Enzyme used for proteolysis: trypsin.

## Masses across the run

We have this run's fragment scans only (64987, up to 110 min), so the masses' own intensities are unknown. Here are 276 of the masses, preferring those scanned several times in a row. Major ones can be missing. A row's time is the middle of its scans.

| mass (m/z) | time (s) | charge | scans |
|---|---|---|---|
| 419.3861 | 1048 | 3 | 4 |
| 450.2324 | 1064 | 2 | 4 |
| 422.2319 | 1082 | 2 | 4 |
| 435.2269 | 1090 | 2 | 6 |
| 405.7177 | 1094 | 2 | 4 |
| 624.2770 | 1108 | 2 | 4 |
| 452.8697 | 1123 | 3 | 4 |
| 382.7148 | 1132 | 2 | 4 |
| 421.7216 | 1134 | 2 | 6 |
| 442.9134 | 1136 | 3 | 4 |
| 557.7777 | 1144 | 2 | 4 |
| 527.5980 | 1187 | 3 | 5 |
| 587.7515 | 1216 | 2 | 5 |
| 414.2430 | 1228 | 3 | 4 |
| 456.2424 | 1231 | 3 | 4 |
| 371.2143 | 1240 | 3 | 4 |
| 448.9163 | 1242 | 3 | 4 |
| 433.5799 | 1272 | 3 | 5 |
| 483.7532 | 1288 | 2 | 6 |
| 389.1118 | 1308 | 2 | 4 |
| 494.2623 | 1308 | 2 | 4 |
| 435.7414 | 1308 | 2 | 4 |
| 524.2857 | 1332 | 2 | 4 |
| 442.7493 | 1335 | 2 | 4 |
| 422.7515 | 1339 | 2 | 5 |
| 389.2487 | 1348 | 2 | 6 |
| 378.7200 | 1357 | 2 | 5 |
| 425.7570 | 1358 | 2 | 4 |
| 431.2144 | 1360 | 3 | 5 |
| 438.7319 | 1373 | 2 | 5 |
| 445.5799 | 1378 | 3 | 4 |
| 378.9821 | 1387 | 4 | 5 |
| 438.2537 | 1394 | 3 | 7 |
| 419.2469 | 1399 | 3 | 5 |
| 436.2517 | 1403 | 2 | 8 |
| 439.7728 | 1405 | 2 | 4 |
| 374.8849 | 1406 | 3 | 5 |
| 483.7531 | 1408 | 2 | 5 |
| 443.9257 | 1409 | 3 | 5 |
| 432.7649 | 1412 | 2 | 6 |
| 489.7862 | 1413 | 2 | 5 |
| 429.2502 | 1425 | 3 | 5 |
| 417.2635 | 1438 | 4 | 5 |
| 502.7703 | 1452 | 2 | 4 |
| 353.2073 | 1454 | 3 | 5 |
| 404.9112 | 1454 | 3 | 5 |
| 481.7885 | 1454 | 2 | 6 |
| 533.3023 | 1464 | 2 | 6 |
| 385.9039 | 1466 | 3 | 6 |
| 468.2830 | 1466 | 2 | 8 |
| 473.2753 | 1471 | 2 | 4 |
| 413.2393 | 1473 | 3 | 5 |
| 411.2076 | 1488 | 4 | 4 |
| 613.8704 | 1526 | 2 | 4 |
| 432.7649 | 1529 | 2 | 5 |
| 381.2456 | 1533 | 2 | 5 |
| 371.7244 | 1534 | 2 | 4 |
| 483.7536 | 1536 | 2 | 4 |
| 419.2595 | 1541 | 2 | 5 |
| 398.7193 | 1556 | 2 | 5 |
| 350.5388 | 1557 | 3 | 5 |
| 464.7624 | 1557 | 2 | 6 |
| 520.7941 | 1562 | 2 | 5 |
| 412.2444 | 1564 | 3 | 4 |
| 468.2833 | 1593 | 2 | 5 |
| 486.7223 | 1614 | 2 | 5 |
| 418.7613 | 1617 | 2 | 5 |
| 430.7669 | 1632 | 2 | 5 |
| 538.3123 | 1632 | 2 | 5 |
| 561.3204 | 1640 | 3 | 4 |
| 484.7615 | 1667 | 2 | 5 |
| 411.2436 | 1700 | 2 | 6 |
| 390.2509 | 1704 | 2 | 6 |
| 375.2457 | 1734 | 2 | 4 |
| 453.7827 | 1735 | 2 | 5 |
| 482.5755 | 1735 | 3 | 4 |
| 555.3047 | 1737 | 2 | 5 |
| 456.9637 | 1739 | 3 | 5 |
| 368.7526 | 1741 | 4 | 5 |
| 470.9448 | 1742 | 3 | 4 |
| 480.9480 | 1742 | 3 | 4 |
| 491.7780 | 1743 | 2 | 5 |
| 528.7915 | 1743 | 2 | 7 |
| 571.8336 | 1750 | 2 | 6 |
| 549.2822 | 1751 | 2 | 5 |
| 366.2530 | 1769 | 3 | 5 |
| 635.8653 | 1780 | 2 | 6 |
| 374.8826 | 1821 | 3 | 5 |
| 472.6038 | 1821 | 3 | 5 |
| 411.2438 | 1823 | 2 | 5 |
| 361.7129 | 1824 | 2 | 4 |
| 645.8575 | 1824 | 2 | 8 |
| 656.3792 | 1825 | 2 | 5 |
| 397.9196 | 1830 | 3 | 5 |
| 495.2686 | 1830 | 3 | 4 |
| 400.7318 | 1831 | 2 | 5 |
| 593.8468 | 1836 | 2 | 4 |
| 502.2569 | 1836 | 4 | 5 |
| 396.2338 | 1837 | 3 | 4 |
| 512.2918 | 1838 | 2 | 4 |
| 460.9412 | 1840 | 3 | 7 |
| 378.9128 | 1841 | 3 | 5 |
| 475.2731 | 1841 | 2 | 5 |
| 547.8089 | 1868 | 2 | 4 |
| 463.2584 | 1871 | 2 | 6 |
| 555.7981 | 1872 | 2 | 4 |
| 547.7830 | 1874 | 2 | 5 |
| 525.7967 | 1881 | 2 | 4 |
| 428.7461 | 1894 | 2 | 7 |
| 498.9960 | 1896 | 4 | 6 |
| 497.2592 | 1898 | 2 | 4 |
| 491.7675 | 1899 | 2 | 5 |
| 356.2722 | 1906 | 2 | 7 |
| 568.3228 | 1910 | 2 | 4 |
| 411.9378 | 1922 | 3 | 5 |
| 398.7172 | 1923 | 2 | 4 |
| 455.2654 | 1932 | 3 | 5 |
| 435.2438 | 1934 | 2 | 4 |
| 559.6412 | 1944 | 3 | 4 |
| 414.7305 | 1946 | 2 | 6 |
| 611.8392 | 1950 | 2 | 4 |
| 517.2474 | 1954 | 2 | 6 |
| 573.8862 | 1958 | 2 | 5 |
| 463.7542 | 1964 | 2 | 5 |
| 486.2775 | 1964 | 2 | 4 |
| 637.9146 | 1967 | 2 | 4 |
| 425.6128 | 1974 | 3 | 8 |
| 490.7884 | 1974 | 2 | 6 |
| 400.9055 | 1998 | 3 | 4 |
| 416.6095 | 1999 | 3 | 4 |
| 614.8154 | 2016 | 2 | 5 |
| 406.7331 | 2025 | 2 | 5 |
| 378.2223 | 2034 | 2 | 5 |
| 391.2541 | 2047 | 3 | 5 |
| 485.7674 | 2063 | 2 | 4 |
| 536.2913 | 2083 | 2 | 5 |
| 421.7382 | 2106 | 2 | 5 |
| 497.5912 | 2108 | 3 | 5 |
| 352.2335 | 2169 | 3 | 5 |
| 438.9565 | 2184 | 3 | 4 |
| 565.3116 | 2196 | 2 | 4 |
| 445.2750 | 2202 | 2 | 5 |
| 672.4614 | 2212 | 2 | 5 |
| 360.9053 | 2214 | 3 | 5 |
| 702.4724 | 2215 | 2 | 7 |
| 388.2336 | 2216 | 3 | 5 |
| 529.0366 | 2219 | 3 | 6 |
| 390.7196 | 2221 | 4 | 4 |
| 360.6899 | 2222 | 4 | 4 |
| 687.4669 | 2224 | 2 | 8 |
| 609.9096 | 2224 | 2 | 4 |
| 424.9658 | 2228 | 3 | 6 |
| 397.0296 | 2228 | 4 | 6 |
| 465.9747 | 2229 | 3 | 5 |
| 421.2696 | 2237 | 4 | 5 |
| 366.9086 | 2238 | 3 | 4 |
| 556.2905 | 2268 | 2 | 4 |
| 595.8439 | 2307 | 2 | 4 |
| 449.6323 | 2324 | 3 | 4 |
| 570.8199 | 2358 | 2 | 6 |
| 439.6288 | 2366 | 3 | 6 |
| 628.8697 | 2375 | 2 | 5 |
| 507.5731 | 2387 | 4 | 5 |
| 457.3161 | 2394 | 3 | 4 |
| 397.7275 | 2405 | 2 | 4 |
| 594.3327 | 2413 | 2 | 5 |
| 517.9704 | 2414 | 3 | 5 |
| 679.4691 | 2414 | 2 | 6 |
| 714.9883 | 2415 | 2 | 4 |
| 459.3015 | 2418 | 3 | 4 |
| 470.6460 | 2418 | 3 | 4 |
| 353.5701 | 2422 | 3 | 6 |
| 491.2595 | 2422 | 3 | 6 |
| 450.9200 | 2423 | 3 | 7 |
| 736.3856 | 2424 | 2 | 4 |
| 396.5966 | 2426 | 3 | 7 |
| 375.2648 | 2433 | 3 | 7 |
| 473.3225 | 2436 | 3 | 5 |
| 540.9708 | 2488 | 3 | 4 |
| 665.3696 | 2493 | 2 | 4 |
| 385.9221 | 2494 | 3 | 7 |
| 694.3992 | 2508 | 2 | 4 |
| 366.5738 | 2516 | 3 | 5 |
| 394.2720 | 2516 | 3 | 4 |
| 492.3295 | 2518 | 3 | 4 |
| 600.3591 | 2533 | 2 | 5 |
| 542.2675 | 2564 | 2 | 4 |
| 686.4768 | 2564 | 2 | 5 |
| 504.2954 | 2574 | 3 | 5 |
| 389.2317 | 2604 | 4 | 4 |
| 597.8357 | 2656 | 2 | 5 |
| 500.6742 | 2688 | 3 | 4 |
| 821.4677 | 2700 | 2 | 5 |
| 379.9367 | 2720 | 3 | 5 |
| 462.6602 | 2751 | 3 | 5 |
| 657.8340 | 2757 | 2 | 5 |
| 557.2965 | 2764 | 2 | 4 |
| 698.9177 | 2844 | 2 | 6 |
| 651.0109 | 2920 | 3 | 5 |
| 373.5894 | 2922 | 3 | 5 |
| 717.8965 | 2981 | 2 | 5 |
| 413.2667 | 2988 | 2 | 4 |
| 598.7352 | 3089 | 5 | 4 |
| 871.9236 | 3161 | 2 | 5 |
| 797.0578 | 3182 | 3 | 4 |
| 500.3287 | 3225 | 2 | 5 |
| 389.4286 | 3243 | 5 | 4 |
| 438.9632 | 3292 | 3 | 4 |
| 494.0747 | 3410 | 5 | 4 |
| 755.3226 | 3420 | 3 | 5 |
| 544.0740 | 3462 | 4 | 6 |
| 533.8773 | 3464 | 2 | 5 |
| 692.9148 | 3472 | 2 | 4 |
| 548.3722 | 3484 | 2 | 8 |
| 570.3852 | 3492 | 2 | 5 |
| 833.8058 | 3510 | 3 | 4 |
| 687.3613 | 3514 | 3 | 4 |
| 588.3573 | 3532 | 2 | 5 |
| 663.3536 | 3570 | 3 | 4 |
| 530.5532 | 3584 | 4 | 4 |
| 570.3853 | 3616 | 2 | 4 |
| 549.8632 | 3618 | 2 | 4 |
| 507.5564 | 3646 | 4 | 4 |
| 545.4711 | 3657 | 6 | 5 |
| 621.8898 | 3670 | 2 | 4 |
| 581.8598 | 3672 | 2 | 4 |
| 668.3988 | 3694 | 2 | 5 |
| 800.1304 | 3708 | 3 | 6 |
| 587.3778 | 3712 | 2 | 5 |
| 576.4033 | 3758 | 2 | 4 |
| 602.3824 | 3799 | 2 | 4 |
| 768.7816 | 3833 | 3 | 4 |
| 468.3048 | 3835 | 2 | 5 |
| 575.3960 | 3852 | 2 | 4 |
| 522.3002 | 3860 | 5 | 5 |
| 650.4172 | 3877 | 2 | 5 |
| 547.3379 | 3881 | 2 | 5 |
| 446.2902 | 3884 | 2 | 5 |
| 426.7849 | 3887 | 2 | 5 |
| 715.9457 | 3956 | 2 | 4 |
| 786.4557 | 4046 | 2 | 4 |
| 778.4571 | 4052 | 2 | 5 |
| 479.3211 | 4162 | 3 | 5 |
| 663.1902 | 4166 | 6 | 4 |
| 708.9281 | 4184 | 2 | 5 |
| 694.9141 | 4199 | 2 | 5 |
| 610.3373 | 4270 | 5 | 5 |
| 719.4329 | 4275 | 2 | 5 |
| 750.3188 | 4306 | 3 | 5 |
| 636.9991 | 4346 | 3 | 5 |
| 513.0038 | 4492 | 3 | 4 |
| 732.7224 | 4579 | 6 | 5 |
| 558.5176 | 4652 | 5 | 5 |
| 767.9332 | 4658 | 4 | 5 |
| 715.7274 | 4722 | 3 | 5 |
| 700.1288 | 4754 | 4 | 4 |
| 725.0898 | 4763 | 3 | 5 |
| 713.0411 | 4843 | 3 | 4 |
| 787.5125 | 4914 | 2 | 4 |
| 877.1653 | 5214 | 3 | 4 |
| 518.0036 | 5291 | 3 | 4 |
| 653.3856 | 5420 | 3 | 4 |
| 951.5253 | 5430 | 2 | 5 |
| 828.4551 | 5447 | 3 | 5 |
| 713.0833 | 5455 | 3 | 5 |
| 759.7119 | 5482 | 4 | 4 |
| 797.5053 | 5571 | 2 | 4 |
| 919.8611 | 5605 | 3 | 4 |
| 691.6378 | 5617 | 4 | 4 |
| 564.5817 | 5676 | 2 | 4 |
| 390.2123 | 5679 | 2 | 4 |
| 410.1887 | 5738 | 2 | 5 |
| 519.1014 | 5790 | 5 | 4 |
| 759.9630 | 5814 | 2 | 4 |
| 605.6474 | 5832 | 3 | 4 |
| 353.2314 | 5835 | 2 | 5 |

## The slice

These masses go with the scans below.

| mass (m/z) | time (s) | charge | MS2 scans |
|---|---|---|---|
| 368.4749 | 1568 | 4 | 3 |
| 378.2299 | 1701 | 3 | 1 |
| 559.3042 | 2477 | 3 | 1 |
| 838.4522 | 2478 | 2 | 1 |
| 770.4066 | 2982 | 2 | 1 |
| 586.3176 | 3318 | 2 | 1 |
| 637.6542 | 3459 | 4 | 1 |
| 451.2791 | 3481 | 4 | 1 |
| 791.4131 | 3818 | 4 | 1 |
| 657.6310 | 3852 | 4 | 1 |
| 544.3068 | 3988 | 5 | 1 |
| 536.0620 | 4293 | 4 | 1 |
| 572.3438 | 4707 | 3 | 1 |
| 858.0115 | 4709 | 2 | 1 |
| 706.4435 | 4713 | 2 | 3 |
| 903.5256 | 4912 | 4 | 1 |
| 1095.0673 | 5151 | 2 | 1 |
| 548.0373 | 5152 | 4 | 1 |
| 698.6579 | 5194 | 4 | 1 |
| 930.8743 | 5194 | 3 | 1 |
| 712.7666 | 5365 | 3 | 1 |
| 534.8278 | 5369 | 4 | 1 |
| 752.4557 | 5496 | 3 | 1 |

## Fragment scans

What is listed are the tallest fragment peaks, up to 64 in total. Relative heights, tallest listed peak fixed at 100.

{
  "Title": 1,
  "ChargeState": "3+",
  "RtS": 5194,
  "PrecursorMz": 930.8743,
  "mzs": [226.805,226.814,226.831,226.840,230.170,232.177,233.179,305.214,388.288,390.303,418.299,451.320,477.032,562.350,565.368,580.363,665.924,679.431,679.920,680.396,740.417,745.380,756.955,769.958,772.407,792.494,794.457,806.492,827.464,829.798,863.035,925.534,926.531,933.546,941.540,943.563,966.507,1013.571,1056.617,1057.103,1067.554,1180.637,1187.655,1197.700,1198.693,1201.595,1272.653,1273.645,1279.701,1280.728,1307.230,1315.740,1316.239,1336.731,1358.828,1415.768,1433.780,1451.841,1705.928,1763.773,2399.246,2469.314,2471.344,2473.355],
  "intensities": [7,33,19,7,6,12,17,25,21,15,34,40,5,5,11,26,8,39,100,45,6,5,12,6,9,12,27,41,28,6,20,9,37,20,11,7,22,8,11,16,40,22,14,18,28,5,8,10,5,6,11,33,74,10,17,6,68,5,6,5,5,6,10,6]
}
Suggested sequence: [TMTpro]-IFDFVK[TMTpro]PGVITGDDVQK[TMTpro]
ID confidence: 99%
Marked peaks: 305.214 tag ion; 390.303 a1; 418.299 b1; 451.320 y1; 562.350 y2-NH3; 565.368 b2; 679.920 b6++; 680.396 b3; 756.955 b8++; 806.492 b9++; 827.464 b4; 863.035 b10++; 926.531 b5; 933.546 b12-NH3++; 1057.103 b14++; 1358.828 b6; 1415.768 y11-NH3

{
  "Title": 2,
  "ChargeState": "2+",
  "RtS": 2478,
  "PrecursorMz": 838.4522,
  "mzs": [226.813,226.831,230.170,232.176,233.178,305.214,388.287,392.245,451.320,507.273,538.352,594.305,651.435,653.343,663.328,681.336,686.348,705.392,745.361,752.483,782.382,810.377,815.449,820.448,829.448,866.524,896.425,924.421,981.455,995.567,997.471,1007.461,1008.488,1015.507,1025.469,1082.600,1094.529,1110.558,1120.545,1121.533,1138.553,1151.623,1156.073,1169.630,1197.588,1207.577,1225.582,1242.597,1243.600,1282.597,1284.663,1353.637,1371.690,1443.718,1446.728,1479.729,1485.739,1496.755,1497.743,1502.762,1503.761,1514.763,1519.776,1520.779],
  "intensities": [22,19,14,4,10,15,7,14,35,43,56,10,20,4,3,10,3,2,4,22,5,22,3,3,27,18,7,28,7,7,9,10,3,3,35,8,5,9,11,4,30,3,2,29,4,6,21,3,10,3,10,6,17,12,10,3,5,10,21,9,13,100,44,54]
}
Suggested sequence: [TMTpro]-SDSSENTLSK[TMTpro]
ID confidence: 99%
Marked peaks: 305.214 tag ion; 392.245 b1; 451.320 y1; 507.273 b2; 538.352 y2; 594.305 b3; 651.435 y3; 653.343 a4; 663.328 b4-H2O; 681.336 b4; 752.483 y4; 782.382 a5; 810.377 b5; 829.448 precursor-H2O++; 866.524 y5; 896.425 a6; 924.421 b6; 995.567 y6; 997.471 a7; 1007.461 b7-H2O; 1025.469 b7; 1082.600 y7; 1110.558 a8; 1120.545 b8-H2O; 1121.533 b8-NH3; 1138.553 b8; 1151.623 y8-H2O; 1169.630 y8; 1197.588 a9; 1207.577 b9-H2O; 1225.582 b9; 1284.663 y9

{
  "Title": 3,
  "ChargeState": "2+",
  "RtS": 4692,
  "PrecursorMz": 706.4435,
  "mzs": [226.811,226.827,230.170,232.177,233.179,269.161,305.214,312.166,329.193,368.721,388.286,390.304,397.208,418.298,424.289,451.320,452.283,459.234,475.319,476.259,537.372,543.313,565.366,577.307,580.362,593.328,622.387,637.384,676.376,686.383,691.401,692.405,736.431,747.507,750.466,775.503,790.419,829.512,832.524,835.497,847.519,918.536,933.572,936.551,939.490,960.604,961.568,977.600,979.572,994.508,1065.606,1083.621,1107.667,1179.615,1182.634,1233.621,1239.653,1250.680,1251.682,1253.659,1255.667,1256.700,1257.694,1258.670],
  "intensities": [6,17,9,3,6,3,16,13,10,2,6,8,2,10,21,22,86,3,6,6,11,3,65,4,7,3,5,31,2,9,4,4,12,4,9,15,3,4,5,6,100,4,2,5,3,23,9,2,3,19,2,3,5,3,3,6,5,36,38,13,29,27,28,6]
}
Suggested sequence: [TMTpro]-FLPLGEK[TMTpro]
ID confidence: 99%
Marked peaks: 305.214 tag ion; 397.208 PLGE internal; 424.289 a1; 451.320 y1; 452.283 b1; 537.372 a2; 565.366 b2; 580.362 y2; 637.384 y3; 747.507 a4; 750.466 y4; 775.503 b4; 829.512 y5-H2O; 832.524 b5; 847.519 y5; 933.572 a6; 960.604 y6; 961.568 b6
Probable second peptide in the scan: [TMTpro]-IGFNVTFPGR [z=2] - 329.193 y3; 475.319 b2; 476.259 y4; 577.307 y5; 622.387 b3; 676.376 y6; 736.431 b4; 790.419 y7; 835.497 b5; 936.551 b6; 994.508 y9; 1083.621 b7

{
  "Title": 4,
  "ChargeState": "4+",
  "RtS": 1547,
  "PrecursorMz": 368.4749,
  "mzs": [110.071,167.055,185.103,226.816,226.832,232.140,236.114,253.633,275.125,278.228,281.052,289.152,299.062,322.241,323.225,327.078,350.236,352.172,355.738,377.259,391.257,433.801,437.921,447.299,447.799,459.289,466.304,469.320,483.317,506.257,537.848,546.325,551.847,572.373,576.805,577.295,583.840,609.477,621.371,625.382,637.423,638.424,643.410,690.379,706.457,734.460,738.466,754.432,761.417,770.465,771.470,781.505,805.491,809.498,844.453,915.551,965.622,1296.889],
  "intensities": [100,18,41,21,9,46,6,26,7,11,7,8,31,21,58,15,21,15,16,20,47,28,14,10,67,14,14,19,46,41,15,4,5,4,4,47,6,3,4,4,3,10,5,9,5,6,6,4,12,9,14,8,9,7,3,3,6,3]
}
Suggested sequence: [TMTpro]-K[TMTpro]LDETTR
ID confidence: 50%
Marked peaks: 253.633 y4++; 483.317 b3++; 506.257 y4; 965.622 b3

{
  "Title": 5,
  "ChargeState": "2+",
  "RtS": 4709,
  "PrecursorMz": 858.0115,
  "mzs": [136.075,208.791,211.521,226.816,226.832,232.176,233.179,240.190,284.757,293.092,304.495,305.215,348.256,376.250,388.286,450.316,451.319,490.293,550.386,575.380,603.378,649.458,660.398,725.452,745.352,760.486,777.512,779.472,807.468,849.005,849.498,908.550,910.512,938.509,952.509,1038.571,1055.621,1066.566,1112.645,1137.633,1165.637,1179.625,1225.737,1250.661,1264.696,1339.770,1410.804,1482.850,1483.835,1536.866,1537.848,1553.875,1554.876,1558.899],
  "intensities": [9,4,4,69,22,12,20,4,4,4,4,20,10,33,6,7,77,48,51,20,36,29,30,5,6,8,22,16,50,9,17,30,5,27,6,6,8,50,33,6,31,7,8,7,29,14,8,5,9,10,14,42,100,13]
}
Suggested sequence: [TMTpro]-ANIGFMQVVK[TMTpro]
ID confidence: 99%
Marked peaks: 305.215 tag ion; 348.256 a1; 376.250 b1; 451.319 y1; 490.293 b2; 550.386 y2; 575.380 a3; 603.378 b3; 649.458 y3; 660.398 b4; 760.486 y4-NH3; 777.512 y4; 779.472 a5; 807.468 b5; 849.005 precursor-H2O++; 849.498 precursor-NH3++; 908.550 y5; 910.512 a6; 938.509 b6; 1038.571 a7; 1055.621 y6; 1066.566 b7; 1112.645 y7; 1137.633 a8; 1165.637 b8; 1225.737 y8; 1264.696 b9; 1339.770 y9

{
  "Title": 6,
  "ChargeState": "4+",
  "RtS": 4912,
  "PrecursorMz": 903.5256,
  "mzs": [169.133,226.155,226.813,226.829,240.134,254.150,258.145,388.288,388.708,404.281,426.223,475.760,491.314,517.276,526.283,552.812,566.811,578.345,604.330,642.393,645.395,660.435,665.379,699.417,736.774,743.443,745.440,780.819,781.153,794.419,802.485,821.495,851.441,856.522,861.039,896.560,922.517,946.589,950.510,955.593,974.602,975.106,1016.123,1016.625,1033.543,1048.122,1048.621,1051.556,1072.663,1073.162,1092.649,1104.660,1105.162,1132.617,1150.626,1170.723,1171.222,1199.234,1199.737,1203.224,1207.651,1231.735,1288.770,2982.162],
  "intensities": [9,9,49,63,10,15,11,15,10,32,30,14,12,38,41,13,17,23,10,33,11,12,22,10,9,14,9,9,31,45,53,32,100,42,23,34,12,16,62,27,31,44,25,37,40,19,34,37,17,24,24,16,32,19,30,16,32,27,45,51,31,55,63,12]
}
Suggested sequence: [TMTpro]-VSSSEGVTVGPVLM[Oxidation]GVAK[TMTpro]PVHVLTPIASVR
ID confidence: 99%
Marked peaks: 240.134 GVT-H2O internal; 254.150 VGP internal; 258.145 GVT internal; 404.281 b1; 491.314 b2; 578.345 b3; 642.393 y6; 660.435 GVAK[TMTpro] internal; 665.379 b4; 736.774 y18+++; 743.443 y7; 794.419 b5; 851.441 b6; 856.522 y8; 861.039 y13++; 896.560 y14++; 922.517 a7; 950.510 b7; 955.593 y9; 974.602 y16++; 975.106 y16++ iso1; 1016.123 y17-CH4SO++; 1016.625 y17-CH4SO++ iso1; 1033.543 b8-H2O; 1048.122 y17++; 1048.621 y17++ iso1; 1051.556 b8; 1072.663 y18-CH4SO++; 1073.162 y18-CH4SO++ iso1; 1092.649 y10; 1104.660 y18++; 1105.162 y18++ iso1; 1132.617 b9-H2O; 1150.626 b9; 1207.651 b10; 1288.770 y12

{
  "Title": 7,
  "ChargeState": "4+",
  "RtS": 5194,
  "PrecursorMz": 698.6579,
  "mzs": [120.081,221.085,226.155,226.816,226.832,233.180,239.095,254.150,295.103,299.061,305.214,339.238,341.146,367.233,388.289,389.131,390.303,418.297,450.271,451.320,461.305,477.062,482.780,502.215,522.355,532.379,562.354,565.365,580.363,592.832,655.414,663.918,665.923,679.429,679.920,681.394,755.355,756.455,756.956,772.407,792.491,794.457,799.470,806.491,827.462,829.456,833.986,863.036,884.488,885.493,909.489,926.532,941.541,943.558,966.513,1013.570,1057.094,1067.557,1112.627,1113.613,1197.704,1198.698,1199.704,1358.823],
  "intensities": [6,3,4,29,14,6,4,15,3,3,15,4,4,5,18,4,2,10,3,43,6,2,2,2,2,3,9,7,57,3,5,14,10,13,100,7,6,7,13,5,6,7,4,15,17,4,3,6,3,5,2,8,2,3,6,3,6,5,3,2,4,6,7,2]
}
Relative to scan 1, the neutral mass is about 1.00 Da heavier. Recurring here: that scan's b5, b6, b6++, b8++, b9++, b10++, b14++ and y1.
Suggested sequence: [TMTpro]-IFDFVK[TMTpro]PGVITGDDVQ[Deamidated]K[TMTpro]
ID confidence: 99%
Marked peaks: 120.081 imm(F); 254.150 PGV internal; 305.214 tag ion; 367.233 PGVI internal; 389.131 TGDD internal; 390.303 a1; 418.297 b1; 451.320 y1; 532.379 VK[TMTpro] internal; 562.354 y2-H2O; 565.365 b2; 580.363 y2; 679.429 y3; 679.920 b6++; 756.956 b8++; 794.457 y4; 799.470 a4; 806.491 b9++; 827.462 b4; 863.036 b10++; 909.489 y5; 926.532 b5; 966.513 y6; 1057.094 b14++; 1067.557 y7; 1358.823 b6

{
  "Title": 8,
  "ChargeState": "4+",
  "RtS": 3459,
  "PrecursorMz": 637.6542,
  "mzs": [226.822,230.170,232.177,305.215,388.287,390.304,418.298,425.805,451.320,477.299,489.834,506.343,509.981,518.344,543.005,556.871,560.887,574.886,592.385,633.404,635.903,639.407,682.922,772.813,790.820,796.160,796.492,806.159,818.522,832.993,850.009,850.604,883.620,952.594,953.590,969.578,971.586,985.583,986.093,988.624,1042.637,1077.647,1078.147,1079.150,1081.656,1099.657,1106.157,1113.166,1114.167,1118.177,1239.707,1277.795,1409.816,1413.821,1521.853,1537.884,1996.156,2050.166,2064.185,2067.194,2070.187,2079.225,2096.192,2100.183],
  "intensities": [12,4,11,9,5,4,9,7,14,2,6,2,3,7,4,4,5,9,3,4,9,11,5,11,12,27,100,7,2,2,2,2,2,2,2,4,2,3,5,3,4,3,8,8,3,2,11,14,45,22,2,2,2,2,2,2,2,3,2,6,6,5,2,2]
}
Suggested sequence: [TMTpro]-LK[TMTpro]QGIESATQK[TMTpro]K[TMTpro]
ID confidence: 99%
Marked peaks: 305.215 tag ion; 390.304 a1; 418.298 b1; 425.805 b2++; 451.320 y1; 489.834 b3++; 506.343 y3++; 518.344 b4++; 556.871 y4++; 574.886 b5++; 592.385 y5++; 633.404 precursor-NH3++++; 635.903 y6++; 639.407 b6++; 682.922 b7++; 832.993 b10++; 850.604 b2; 883.620 y2; 1277.795 b6

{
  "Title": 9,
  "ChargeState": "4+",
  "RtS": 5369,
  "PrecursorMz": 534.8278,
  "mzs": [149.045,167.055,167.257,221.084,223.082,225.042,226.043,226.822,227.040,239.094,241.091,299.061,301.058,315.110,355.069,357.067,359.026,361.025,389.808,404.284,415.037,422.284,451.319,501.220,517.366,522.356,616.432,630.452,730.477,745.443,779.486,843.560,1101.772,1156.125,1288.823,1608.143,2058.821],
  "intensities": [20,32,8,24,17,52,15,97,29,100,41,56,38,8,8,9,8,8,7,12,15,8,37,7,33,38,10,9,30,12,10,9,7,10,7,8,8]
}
Suggested sequence: [TMTpro]-VLVNLVDNSVSAVAK[TMTpro]
ID confidence: 60%
Could also be: [TMTpro]-VIVNLVDNSVSAVAK[TMTpro] (35%)
I/L variants: identical fragment masses.
Marked peaks under the best match: 404.284 b1; 451.319 y1; 517.366 b2; 522.356 y2; 616.432 b3; 730.477 b4; 779.486 y5; 843.560 b5

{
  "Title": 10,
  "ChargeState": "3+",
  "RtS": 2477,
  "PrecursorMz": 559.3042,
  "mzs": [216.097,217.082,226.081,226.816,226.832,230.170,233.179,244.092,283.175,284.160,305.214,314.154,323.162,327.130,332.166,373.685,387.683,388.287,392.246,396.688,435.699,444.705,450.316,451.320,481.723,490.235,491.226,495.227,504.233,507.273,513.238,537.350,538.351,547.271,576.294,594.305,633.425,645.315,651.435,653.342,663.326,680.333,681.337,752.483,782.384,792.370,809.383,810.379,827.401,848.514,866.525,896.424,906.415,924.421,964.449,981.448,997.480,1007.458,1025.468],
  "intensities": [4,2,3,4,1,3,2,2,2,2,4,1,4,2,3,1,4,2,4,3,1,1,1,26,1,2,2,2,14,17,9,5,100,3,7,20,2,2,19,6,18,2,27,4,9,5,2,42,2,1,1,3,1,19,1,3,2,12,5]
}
Same neutral mass as scan 2, at another charge and at about the same time. Shared peaks include that scan's b5, b6, b7, y1, y2, y3, y4 and y5.
Suggested sequence: [TMTpro]-SDSSENTLSK[TMTpro]
ID confidence: 99%
Marked peaks: 216.097 NT internal; 217.082 SE internal; 226.081 EN-H2O internal; 244.092 EN internal; 305.214 tag ion; 392.246 b1; 451.320 y1; 507.273 b2; 538.351 y2; 576.294 b3-H2O; 594.305 b3; 633.425 y3-H2O; 651.435 y3; 653.342 a4; 663.326 b4-H2O; 681.337 b4; 752.483 y4; 782.384 a5; 792.370 b5-H2O; 810.379 b5; 848.514 y5-H2O; 866.525 y5; 896.424 a6; 906.415 b6-H2O; 924.421 b6; 997.480 a7; 1007.458 b7-H2O; 1025.468 b7

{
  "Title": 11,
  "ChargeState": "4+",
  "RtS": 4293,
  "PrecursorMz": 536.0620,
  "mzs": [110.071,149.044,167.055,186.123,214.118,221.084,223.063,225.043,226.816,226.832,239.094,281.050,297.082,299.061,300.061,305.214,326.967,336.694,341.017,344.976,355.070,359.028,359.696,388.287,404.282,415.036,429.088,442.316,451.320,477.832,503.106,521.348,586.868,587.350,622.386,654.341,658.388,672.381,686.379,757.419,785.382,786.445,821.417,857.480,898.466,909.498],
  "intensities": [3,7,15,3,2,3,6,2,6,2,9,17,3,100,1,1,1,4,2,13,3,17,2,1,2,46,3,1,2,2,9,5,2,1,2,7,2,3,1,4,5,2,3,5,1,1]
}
Suggested sequence: [TMTpro]-YADMLAMSAK[TMTpro]K[TMTpro]
ID confidence: 90%
Marked peaks: 305.214 tag ion; 442.316 y2++; 451.320 y1; 477.832 y3++; 521.348 y4++; 586.868 y5++; 622.386 y6++; 654.341 b3; 785.382 b4; 898.466 b5

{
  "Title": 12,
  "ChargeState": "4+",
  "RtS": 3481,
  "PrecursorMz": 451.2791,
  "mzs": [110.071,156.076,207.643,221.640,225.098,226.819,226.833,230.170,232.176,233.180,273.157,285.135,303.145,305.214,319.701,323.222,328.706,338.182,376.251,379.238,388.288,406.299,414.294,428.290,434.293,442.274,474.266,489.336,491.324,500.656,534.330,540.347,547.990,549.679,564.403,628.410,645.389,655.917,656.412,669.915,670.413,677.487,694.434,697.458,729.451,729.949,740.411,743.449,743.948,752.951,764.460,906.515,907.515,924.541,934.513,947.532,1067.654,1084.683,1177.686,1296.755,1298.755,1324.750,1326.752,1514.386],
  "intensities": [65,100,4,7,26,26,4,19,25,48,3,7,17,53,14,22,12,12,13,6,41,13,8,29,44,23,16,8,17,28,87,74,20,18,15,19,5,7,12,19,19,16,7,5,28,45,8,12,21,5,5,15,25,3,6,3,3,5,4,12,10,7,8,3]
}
Suggested sequence: [TMTpro]-ALRPLPDK[TMTpro]FH
ID confidence: 99%
Marked peaks: 110.071 imm(H); 156.076 y1; 285.135 y2-H2O; 303.145 y2; 305.214 tag ion; 323.222 b3++; 376.251 b1; 428.290 b5++; 474.266 y5++; 489.336 b2; 500.656 b8+++; 534.330 b7++; 549.679 b9+++; 628.410 b3-NH3; 645.389 PDK[TMTpro] internal; 947.532 y5; 1067.654 b7

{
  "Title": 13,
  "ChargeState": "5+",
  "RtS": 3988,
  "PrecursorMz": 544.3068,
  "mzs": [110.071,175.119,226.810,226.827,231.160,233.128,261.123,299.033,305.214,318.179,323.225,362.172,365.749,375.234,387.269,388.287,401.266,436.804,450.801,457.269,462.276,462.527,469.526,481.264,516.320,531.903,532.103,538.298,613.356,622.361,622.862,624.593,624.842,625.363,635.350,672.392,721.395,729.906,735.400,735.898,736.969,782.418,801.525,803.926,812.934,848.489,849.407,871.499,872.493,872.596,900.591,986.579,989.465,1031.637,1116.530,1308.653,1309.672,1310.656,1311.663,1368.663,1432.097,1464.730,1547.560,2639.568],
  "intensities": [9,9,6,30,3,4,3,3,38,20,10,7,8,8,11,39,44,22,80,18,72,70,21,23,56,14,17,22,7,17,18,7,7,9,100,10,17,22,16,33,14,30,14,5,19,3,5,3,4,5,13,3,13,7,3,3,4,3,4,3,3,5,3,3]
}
Suggested sequence: [TMTpro]-RGVLAVMPEMDK[TMTpro]FPYTVR
ID confidence: 99%
Marked peaks: 175.119 y1; 231.160 b1++; 305.214 tag ion; 318.179 y5++; 362.172 PYT internal; 365.749 b4++; 375.234 y3; 401.266 b5++; 450.801 b6++; 516.320 b7++; 538.298 y4; 635.350 y5; 782.418 y6; 801.525 b5; 872.596 a6; 900.591 b6; 1031.637 b7

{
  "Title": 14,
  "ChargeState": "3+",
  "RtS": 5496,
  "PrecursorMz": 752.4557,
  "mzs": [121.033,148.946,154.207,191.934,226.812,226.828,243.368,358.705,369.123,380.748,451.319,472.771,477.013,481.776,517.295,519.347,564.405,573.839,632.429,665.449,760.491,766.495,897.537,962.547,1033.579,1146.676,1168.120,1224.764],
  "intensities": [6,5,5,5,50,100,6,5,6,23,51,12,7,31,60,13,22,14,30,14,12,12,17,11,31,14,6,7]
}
Suggested sequence: [TMTpro]-TLIQSDALIVMTTIK[TMTpro]
ID confidence: 99%
Marked peaks: 451.319 y1; 519.347 b2; 564.405 y2; 632.429 b3; 665.449 y3; 760.491 b4; 766.495 y4; 897.537 y5; 962.547 b6; 1033.579 b7; 1146.676 b8

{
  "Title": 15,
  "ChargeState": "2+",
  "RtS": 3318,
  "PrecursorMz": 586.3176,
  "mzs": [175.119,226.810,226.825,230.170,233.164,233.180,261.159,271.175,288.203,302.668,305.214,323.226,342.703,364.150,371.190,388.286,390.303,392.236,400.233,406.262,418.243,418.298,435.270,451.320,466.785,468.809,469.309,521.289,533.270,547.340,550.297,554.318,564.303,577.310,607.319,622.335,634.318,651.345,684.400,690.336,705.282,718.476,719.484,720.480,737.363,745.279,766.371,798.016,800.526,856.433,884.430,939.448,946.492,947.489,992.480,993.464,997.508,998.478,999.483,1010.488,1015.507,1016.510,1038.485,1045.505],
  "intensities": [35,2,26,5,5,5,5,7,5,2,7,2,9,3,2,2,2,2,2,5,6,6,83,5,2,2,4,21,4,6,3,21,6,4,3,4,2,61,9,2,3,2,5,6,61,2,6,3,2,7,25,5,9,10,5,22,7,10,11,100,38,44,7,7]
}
Suggested sequence: [TMTpro]-TDTDFLR
ID confidence: 99%
Marked peaks: 175.119 y1; 233.164 FL-CO internal; 261.159 FL internal; 271.175 y2-NH3; 288.203 y2; 305.214 tag ion; 364.150 TDF internal; 406.262 b1; 418.243 y3-NH3; 435.270 y3; 521.289 b2; 533.270 y4-NH3; 550.297 y4; 577.310 precursor-H2O++; 622.335 b3; 634.318 y5-NH3; 651.345 y5; 737.363 b4; 766.371 y6; 856.433 a5; 884.430 b5; 997.508 b6

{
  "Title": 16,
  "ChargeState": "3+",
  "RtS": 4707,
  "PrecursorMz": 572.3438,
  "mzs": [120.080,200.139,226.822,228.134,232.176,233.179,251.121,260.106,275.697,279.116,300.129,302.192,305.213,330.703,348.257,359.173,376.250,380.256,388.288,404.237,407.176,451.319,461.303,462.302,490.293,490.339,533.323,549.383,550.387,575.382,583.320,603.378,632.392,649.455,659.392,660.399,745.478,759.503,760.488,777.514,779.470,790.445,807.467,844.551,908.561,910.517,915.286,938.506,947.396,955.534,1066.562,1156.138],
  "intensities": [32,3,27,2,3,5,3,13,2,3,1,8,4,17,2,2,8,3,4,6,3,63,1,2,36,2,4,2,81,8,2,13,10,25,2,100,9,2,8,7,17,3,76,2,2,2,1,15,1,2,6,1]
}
Same neutral mass as scan 5, in a different charge state and at about the same time. The peaks in common include that scan's b5, b6, b7, y1, y2, y3, y4 and y5.
Suggested sequence: [TMTpro]-ANIGFMQVVK[TMTpro]
ID confidence: 99%
Marked peaks: 120.080 imm(F); 200.139 NI-CO internal; 228.134 NI internal; 251.121 FM-CO internal; 260.106 MQ internal; 275.697 y2++; 279.116 FM internal; 305.213 tag ion; 348.257 a1; 359.173 MQV internal; 376.250 b1; 407.176 FMQ internal; 451.319 y1; 462.302 a2; 490.293 b2; 550.387 y2; 575.382 a3; 603.378 b3; 649.455 y3; 660.399 b4; 759.503 y4-H2O; 760.488 y4-NH3; 777.514 y4; 779.470 a5; 790.445 b5-NH3; 807.467 b5; 908.561 y5; 910.517 a6; 938.506 b6; 1066.562 b7

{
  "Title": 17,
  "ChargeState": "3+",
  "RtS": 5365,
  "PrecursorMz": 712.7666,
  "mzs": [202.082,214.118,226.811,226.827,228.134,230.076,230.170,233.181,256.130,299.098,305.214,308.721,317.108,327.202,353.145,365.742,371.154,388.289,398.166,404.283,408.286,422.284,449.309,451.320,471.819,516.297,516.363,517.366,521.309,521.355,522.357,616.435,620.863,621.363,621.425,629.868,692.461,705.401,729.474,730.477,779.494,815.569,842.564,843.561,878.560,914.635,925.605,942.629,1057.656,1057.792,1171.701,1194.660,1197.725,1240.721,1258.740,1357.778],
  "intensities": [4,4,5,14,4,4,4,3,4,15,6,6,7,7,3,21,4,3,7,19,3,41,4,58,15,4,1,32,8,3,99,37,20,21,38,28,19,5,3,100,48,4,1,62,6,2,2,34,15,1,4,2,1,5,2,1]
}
Suggested sequence: [TMTpro]-VLVNLVDNSVSAVAK[TMTpro]
ID confidence: 65%
Could also be: [TMTpro]-VIVNLVDNSVSAVAK[TMTpro] (35%)
I/L variants: identical fragment masses.
Marked peaks under the best match: 202.082 NS internal; 214.118 VN internal; 228.134 NL internal; 230.076 DN internal; 299.098 DNS-H2O internal; 305.214 tag ion; 317.108 DNS internal; 327.202 LVN internal; 404.283 b1; 451.320 y1; 517.366 b2; 522.357 y2; 616.435 b3; 621.425 y3; 692.461 y4; 730.477 b4; 779.494 y5; 815.569 a5; 843.561 b5; 878.560 y6; 914.635 a6; 925.605 b6-NH3; 942.629 b6; 1057.656 b7; 1171.701 b8; 1194.660 y9; 1240.721 b9-H2O; 1258.740 b9

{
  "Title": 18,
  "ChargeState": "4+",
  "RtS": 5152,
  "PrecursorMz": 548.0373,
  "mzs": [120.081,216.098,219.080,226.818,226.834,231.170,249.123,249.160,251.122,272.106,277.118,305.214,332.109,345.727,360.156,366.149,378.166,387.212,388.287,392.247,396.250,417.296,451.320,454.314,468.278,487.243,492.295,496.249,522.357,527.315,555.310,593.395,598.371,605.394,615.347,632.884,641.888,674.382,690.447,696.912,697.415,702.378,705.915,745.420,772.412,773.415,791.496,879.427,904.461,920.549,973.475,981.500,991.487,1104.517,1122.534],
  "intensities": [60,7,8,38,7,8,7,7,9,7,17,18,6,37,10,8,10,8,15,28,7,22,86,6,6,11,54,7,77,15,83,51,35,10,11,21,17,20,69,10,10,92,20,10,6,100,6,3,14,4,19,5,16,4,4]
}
Suggested sequence: [TMTpro]-SYFAMSMFETPAAK[TMTpro]
ID confidence: 99%
Marked peaks: 120.081 imm(F); 219.080 MS internal; 249.123 FE-CO internal; 277.118 FE internal; 305.214 tag ion; 345.727 y4++; 360.156 FET-H2O internal; 366.149 SMF internal; 378.166 FET internal; 392.247 b1; 396.250 y5++; 451.320 y1; 522.357 y2; 527.315 a2; 555.310 b2; 593.395 y3; 674.382 a3; 690.447 y4; 702.378 b3; 745.420 a4; 773.415 b4; 791.496 y5; 904.461 b5; 973.475 b6-H2O; 991.487 b6; 1104.517 b7-H2O; 1122.534 b7

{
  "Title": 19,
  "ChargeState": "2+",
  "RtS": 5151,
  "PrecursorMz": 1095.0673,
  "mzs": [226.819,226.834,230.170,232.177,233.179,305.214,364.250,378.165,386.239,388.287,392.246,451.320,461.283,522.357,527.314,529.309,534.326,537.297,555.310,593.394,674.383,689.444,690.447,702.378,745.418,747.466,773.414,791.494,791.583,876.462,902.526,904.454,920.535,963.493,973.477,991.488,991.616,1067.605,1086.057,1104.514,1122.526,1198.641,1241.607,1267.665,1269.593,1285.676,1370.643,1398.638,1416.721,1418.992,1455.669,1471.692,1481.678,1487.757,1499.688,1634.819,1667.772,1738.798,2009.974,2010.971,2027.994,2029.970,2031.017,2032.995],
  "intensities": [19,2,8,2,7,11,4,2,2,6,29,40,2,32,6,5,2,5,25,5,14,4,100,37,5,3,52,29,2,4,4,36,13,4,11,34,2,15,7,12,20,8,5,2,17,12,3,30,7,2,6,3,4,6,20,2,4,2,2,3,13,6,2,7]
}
The same neutral mass as scan 18, at another charge and at about the same time. Recurring here: that scan's b5, b6, b7, y1, y2, y3, y4 and y5.
Suggested sequence: [TMTpro]-SYFAMSMFETPAAK[TMTpro]
ID confidence: 99%
Marked peaks: 305.214 tag ion; 364.250 a1; 378.165 FET internal; 392.246 b1; 451.320 y1; 522.357 y2; 527.314 a2; 537.297 b2-H2O; 555.310 b2; 593.394 y3; 674.383 a3; 690.447 y4; 702.378 b3; 745.418 a4; 773.414 b4; 791.494 y5; 876.462 a5; 902.526 y6-H2O; 904.454 b5; 920.535 y6; 963.493 a6; 973.477 b6-H2O; 991.488 b6; 1067.605 y7; 1086.057 precursor-H2O++; 1104.514 b7-H2O; 1122.526 b7; 1198.641 y8; 1241.607 a8; 1267.665 y9-H2O; 1269.593 b8; 1285.676 y9; 1370.643 a9; 1398.638 b9; 1416.721 y10; 1471.692 a10; 1481.678 b10-H2O; 1487.757 y11; 1499.688 b10; 1634.819 y12; 1667.772 b12; 1738.798 b13

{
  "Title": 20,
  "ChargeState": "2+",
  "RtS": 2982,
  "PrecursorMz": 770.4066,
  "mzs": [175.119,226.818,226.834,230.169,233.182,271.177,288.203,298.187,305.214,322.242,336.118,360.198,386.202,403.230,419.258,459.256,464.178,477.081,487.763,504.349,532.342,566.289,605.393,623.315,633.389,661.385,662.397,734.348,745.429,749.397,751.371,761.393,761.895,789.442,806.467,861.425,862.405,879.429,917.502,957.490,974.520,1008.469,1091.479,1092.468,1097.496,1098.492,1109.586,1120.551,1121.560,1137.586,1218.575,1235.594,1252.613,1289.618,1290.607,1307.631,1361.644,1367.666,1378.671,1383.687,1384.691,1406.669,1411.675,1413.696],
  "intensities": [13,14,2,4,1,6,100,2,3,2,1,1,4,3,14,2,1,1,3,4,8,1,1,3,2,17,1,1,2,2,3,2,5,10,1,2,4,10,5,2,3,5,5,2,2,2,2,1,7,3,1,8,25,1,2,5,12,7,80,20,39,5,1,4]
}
Suggested sequence: [TMTpro]-NLEQQGYDIR
ID confidence: 99%
Marked peaks: 175.119 y1; 271.177 y2-NH3; 288.203 y2; 305.214 tag ion; 336.118 GYD internal; 386.202 y3-NH3; 403.230 y3; 419.258 b1; 464.178 QGYD internal; 504.349 a2; 532.342 b2; 566.289 y4; 623.315 y5; 633.389 a3; 661.385 b3; 734.348 y6-NH3; 751.371 y6; 761.895 precursor-NH3++; 789.442 b4; 861.425 y7-H2O; 862.405 y7-NH3; 879.429 y7; 917.502 b5; 957.490 b6-NH3; 974.520 b6; 1008.469 y8; 1109.586 a7; 1120.551 b7-NH3; 1121.560 y9; 1137.586 b7; 1235.594 b8-NH3; 1252.613 b8

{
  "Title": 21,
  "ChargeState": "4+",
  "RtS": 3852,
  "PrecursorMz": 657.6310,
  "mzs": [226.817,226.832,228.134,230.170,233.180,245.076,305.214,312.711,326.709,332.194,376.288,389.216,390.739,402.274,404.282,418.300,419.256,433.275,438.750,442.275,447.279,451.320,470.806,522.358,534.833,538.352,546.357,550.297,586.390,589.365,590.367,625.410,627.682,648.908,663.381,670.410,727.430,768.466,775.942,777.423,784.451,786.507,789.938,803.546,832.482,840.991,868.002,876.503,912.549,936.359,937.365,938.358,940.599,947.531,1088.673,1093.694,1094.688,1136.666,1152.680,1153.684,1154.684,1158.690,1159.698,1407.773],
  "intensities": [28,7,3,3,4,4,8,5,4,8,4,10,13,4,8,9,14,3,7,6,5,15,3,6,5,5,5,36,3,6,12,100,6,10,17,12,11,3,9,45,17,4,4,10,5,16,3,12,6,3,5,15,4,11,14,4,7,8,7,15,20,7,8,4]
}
Suggested sequence: [TMTpro]-NMINVALNNGTLQHPVK[TMTpro]GV
ID confidence: 99%
Marked peaks: 305.214 tag ion; 402.274 y5++; 419.256 b1; 447.279 y10+++; 470.806 y6++; 534.833 y7++; 550.297 b2; 663.381 b3; 670.410 y10++; 727.430 y11++; 775.942 y12-NH3++; 777.423 b4; 784.451 y12++; 786.507 y5-NH3; 803.546 y5; 832.482 y13-NH3++; 840.991 y13++; 868.002 y14-NH3++; 876.503 b5; 940.599 y6; 947.531 b6

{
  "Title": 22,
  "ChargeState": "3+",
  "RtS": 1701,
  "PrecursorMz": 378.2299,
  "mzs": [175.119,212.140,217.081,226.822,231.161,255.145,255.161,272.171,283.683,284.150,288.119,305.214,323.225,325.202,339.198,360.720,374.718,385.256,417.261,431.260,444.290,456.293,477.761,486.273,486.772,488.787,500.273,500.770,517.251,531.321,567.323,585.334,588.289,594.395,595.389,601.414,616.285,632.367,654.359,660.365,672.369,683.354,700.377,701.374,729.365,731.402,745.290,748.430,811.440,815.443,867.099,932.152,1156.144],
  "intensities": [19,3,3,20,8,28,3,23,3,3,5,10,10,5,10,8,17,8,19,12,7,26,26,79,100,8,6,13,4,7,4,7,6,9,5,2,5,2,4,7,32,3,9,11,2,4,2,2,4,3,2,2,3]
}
Suggested sequence: [TMTpro]-RSQ[Deamidated]AIPR
ID confidence: 98%
Marked peaks: 175.119 y1; 231.161 b1++; 255.145 y2-NH3; 272.171 y2; 288.119 SQ[Deamidated]A internal; 305.214 tag ion; 339.198 b3++; 374.718 b4++; 385.256 y3; 431.260 b5++; 456.293 y4; 531.321 b2-NH3; 585.334 y5; 654.359 y6-H2O; 660.365 b3-NH3; 672.369 y6; 731.402 b4-NH3; 748.430 b4

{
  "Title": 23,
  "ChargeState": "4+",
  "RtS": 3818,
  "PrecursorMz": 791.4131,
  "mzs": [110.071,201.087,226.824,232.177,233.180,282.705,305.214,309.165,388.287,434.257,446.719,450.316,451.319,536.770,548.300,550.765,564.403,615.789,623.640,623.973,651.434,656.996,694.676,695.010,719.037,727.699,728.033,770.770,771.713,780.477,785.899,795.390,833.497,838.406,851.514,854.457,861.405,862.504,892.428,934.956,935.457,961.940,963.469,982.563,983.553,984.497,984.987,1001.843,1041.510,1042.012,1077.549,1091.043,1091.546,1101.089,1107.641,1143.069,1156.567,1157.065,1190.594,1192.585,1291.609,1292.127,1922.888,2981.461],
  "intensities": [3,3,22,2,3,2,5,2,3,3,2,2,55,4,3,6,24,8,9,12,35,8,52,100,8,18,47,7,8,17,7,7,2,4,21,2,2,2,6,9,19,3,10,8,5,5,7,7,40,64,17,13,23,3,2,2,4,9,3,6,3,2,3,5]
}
Suggested sequence: [TMTpro]-ENSQEAHEAIRPSDVNVMAESLK[TMTpro]
ID confidence: 99%
Marked peaks: 110.071 imm(H); 201.087 EA internal; 282.705 y2++; 305.214 tag ion; 434.257 b1; 451.319 y1; 548.300 b2; 550.765 b7++; 564.403 y2; 623.640 b14+++; 623.973 b14+++ iso1; 651.434 y3; 694.676 b16+++; 695.010 b16+++ iso1; 727.699 b17+++; 780.477 y4; 833.497 y5-H2O; 851.514 y5; 892.428 b5; 934.956 b14++; 935.457 b14++ iso1; 963.469 b6; 982.563 y6; 984.497 b15++; 1041.510 b16++; 1042.012 b16++ iso1; 1091.043 b17++; 1091.546 b17++ iso1; 1156.567 b18++; 1157.065 b18++ iso1; 1291.609 b21-NH3++

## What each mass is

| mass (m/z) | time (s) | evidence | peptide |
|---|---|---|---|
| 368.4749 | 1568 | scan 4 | [TMTpro]-K[TMTpro]LDETTR (uncertain) |
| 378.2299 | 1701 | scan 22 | [TMTpro]-RSQ[Deamidated]AIPR |
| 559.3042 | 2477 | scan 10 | [TMTpro]-SDSSENTLSK[TMTpro] |
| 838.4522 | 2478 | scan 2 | [TMTpro]-SDSSENTLSK[TMTpro] |
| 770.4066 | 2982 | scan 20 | [TMTpro]-NLEQQGYDIR |
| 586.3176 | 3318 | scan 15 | [TMTpro]-TDTDFLR |
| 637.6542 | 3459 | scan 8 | [TMTpro]-LK[TMTpro]QGIESATQK[TMTpro]K[TMTpro] |
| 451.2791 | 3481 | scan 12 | [TMTpro]-ALRPLPDK[TMTpro]FH |
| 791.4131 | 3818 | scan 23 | [TMTpro]-ENSQEAHEAIRPSDVNVMAESLK[TMTpro] |
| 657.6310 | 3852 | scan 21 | [TMTpro]-NMINVALNNGTLQHPVK[TMTpro]GV |
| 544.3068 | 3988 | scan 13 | [TMTpro]-RGVLAVMPEMDK[TMTpro]FPYTVR |
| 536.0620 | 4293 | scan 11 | [TMTpro]-YADMLAMSAK[TMTpro]K[TMTpro] |
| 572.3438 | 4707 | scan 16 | [TMTpro]-ANIGFMQVVK[TMTpro] |
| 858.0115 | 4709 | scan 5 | [TMTpro]-ANIGFMQVVK[TMTpro] |
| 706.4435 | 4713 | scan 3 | [TMTpro]-FLPLGEK[TMTpro] |
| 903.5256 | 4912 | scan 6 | [TMTpro]-VSSSEGVTVGPVLM[Oxidation]GVAK[TMTpro]PVHVLTPIASVR |
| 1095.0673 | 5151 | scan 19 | [TMTpro]-SYFAMSMFETPAAK[TMTpro] |
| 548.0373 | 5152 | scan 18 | [TMTpro]-SYFAMSMFETPAAK[TMTpro] |
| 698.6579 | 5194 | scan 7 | [TMTpro]-IFDFVK[TMTpro]PGVITGDDVQ[Deamidated]K[TMTpro] |
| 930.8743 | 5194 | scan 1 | [TMTpro]-IFDFVK[TMTpro]PGVITGDDVQK[TMTpro] |
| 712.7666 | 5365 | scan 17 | [TMTpro]-VLVNLVDNSVSAVAK[TMTpro] (I or L uncertain) |
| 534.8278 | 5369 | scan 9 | [TMTpro]-VLVNLVDNSVSAVAK[TMTpro] (I or L uncertain) |
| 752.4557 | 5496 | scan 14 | [TMTpro]-TLIQSDALIVMTTIK[TMTpro] |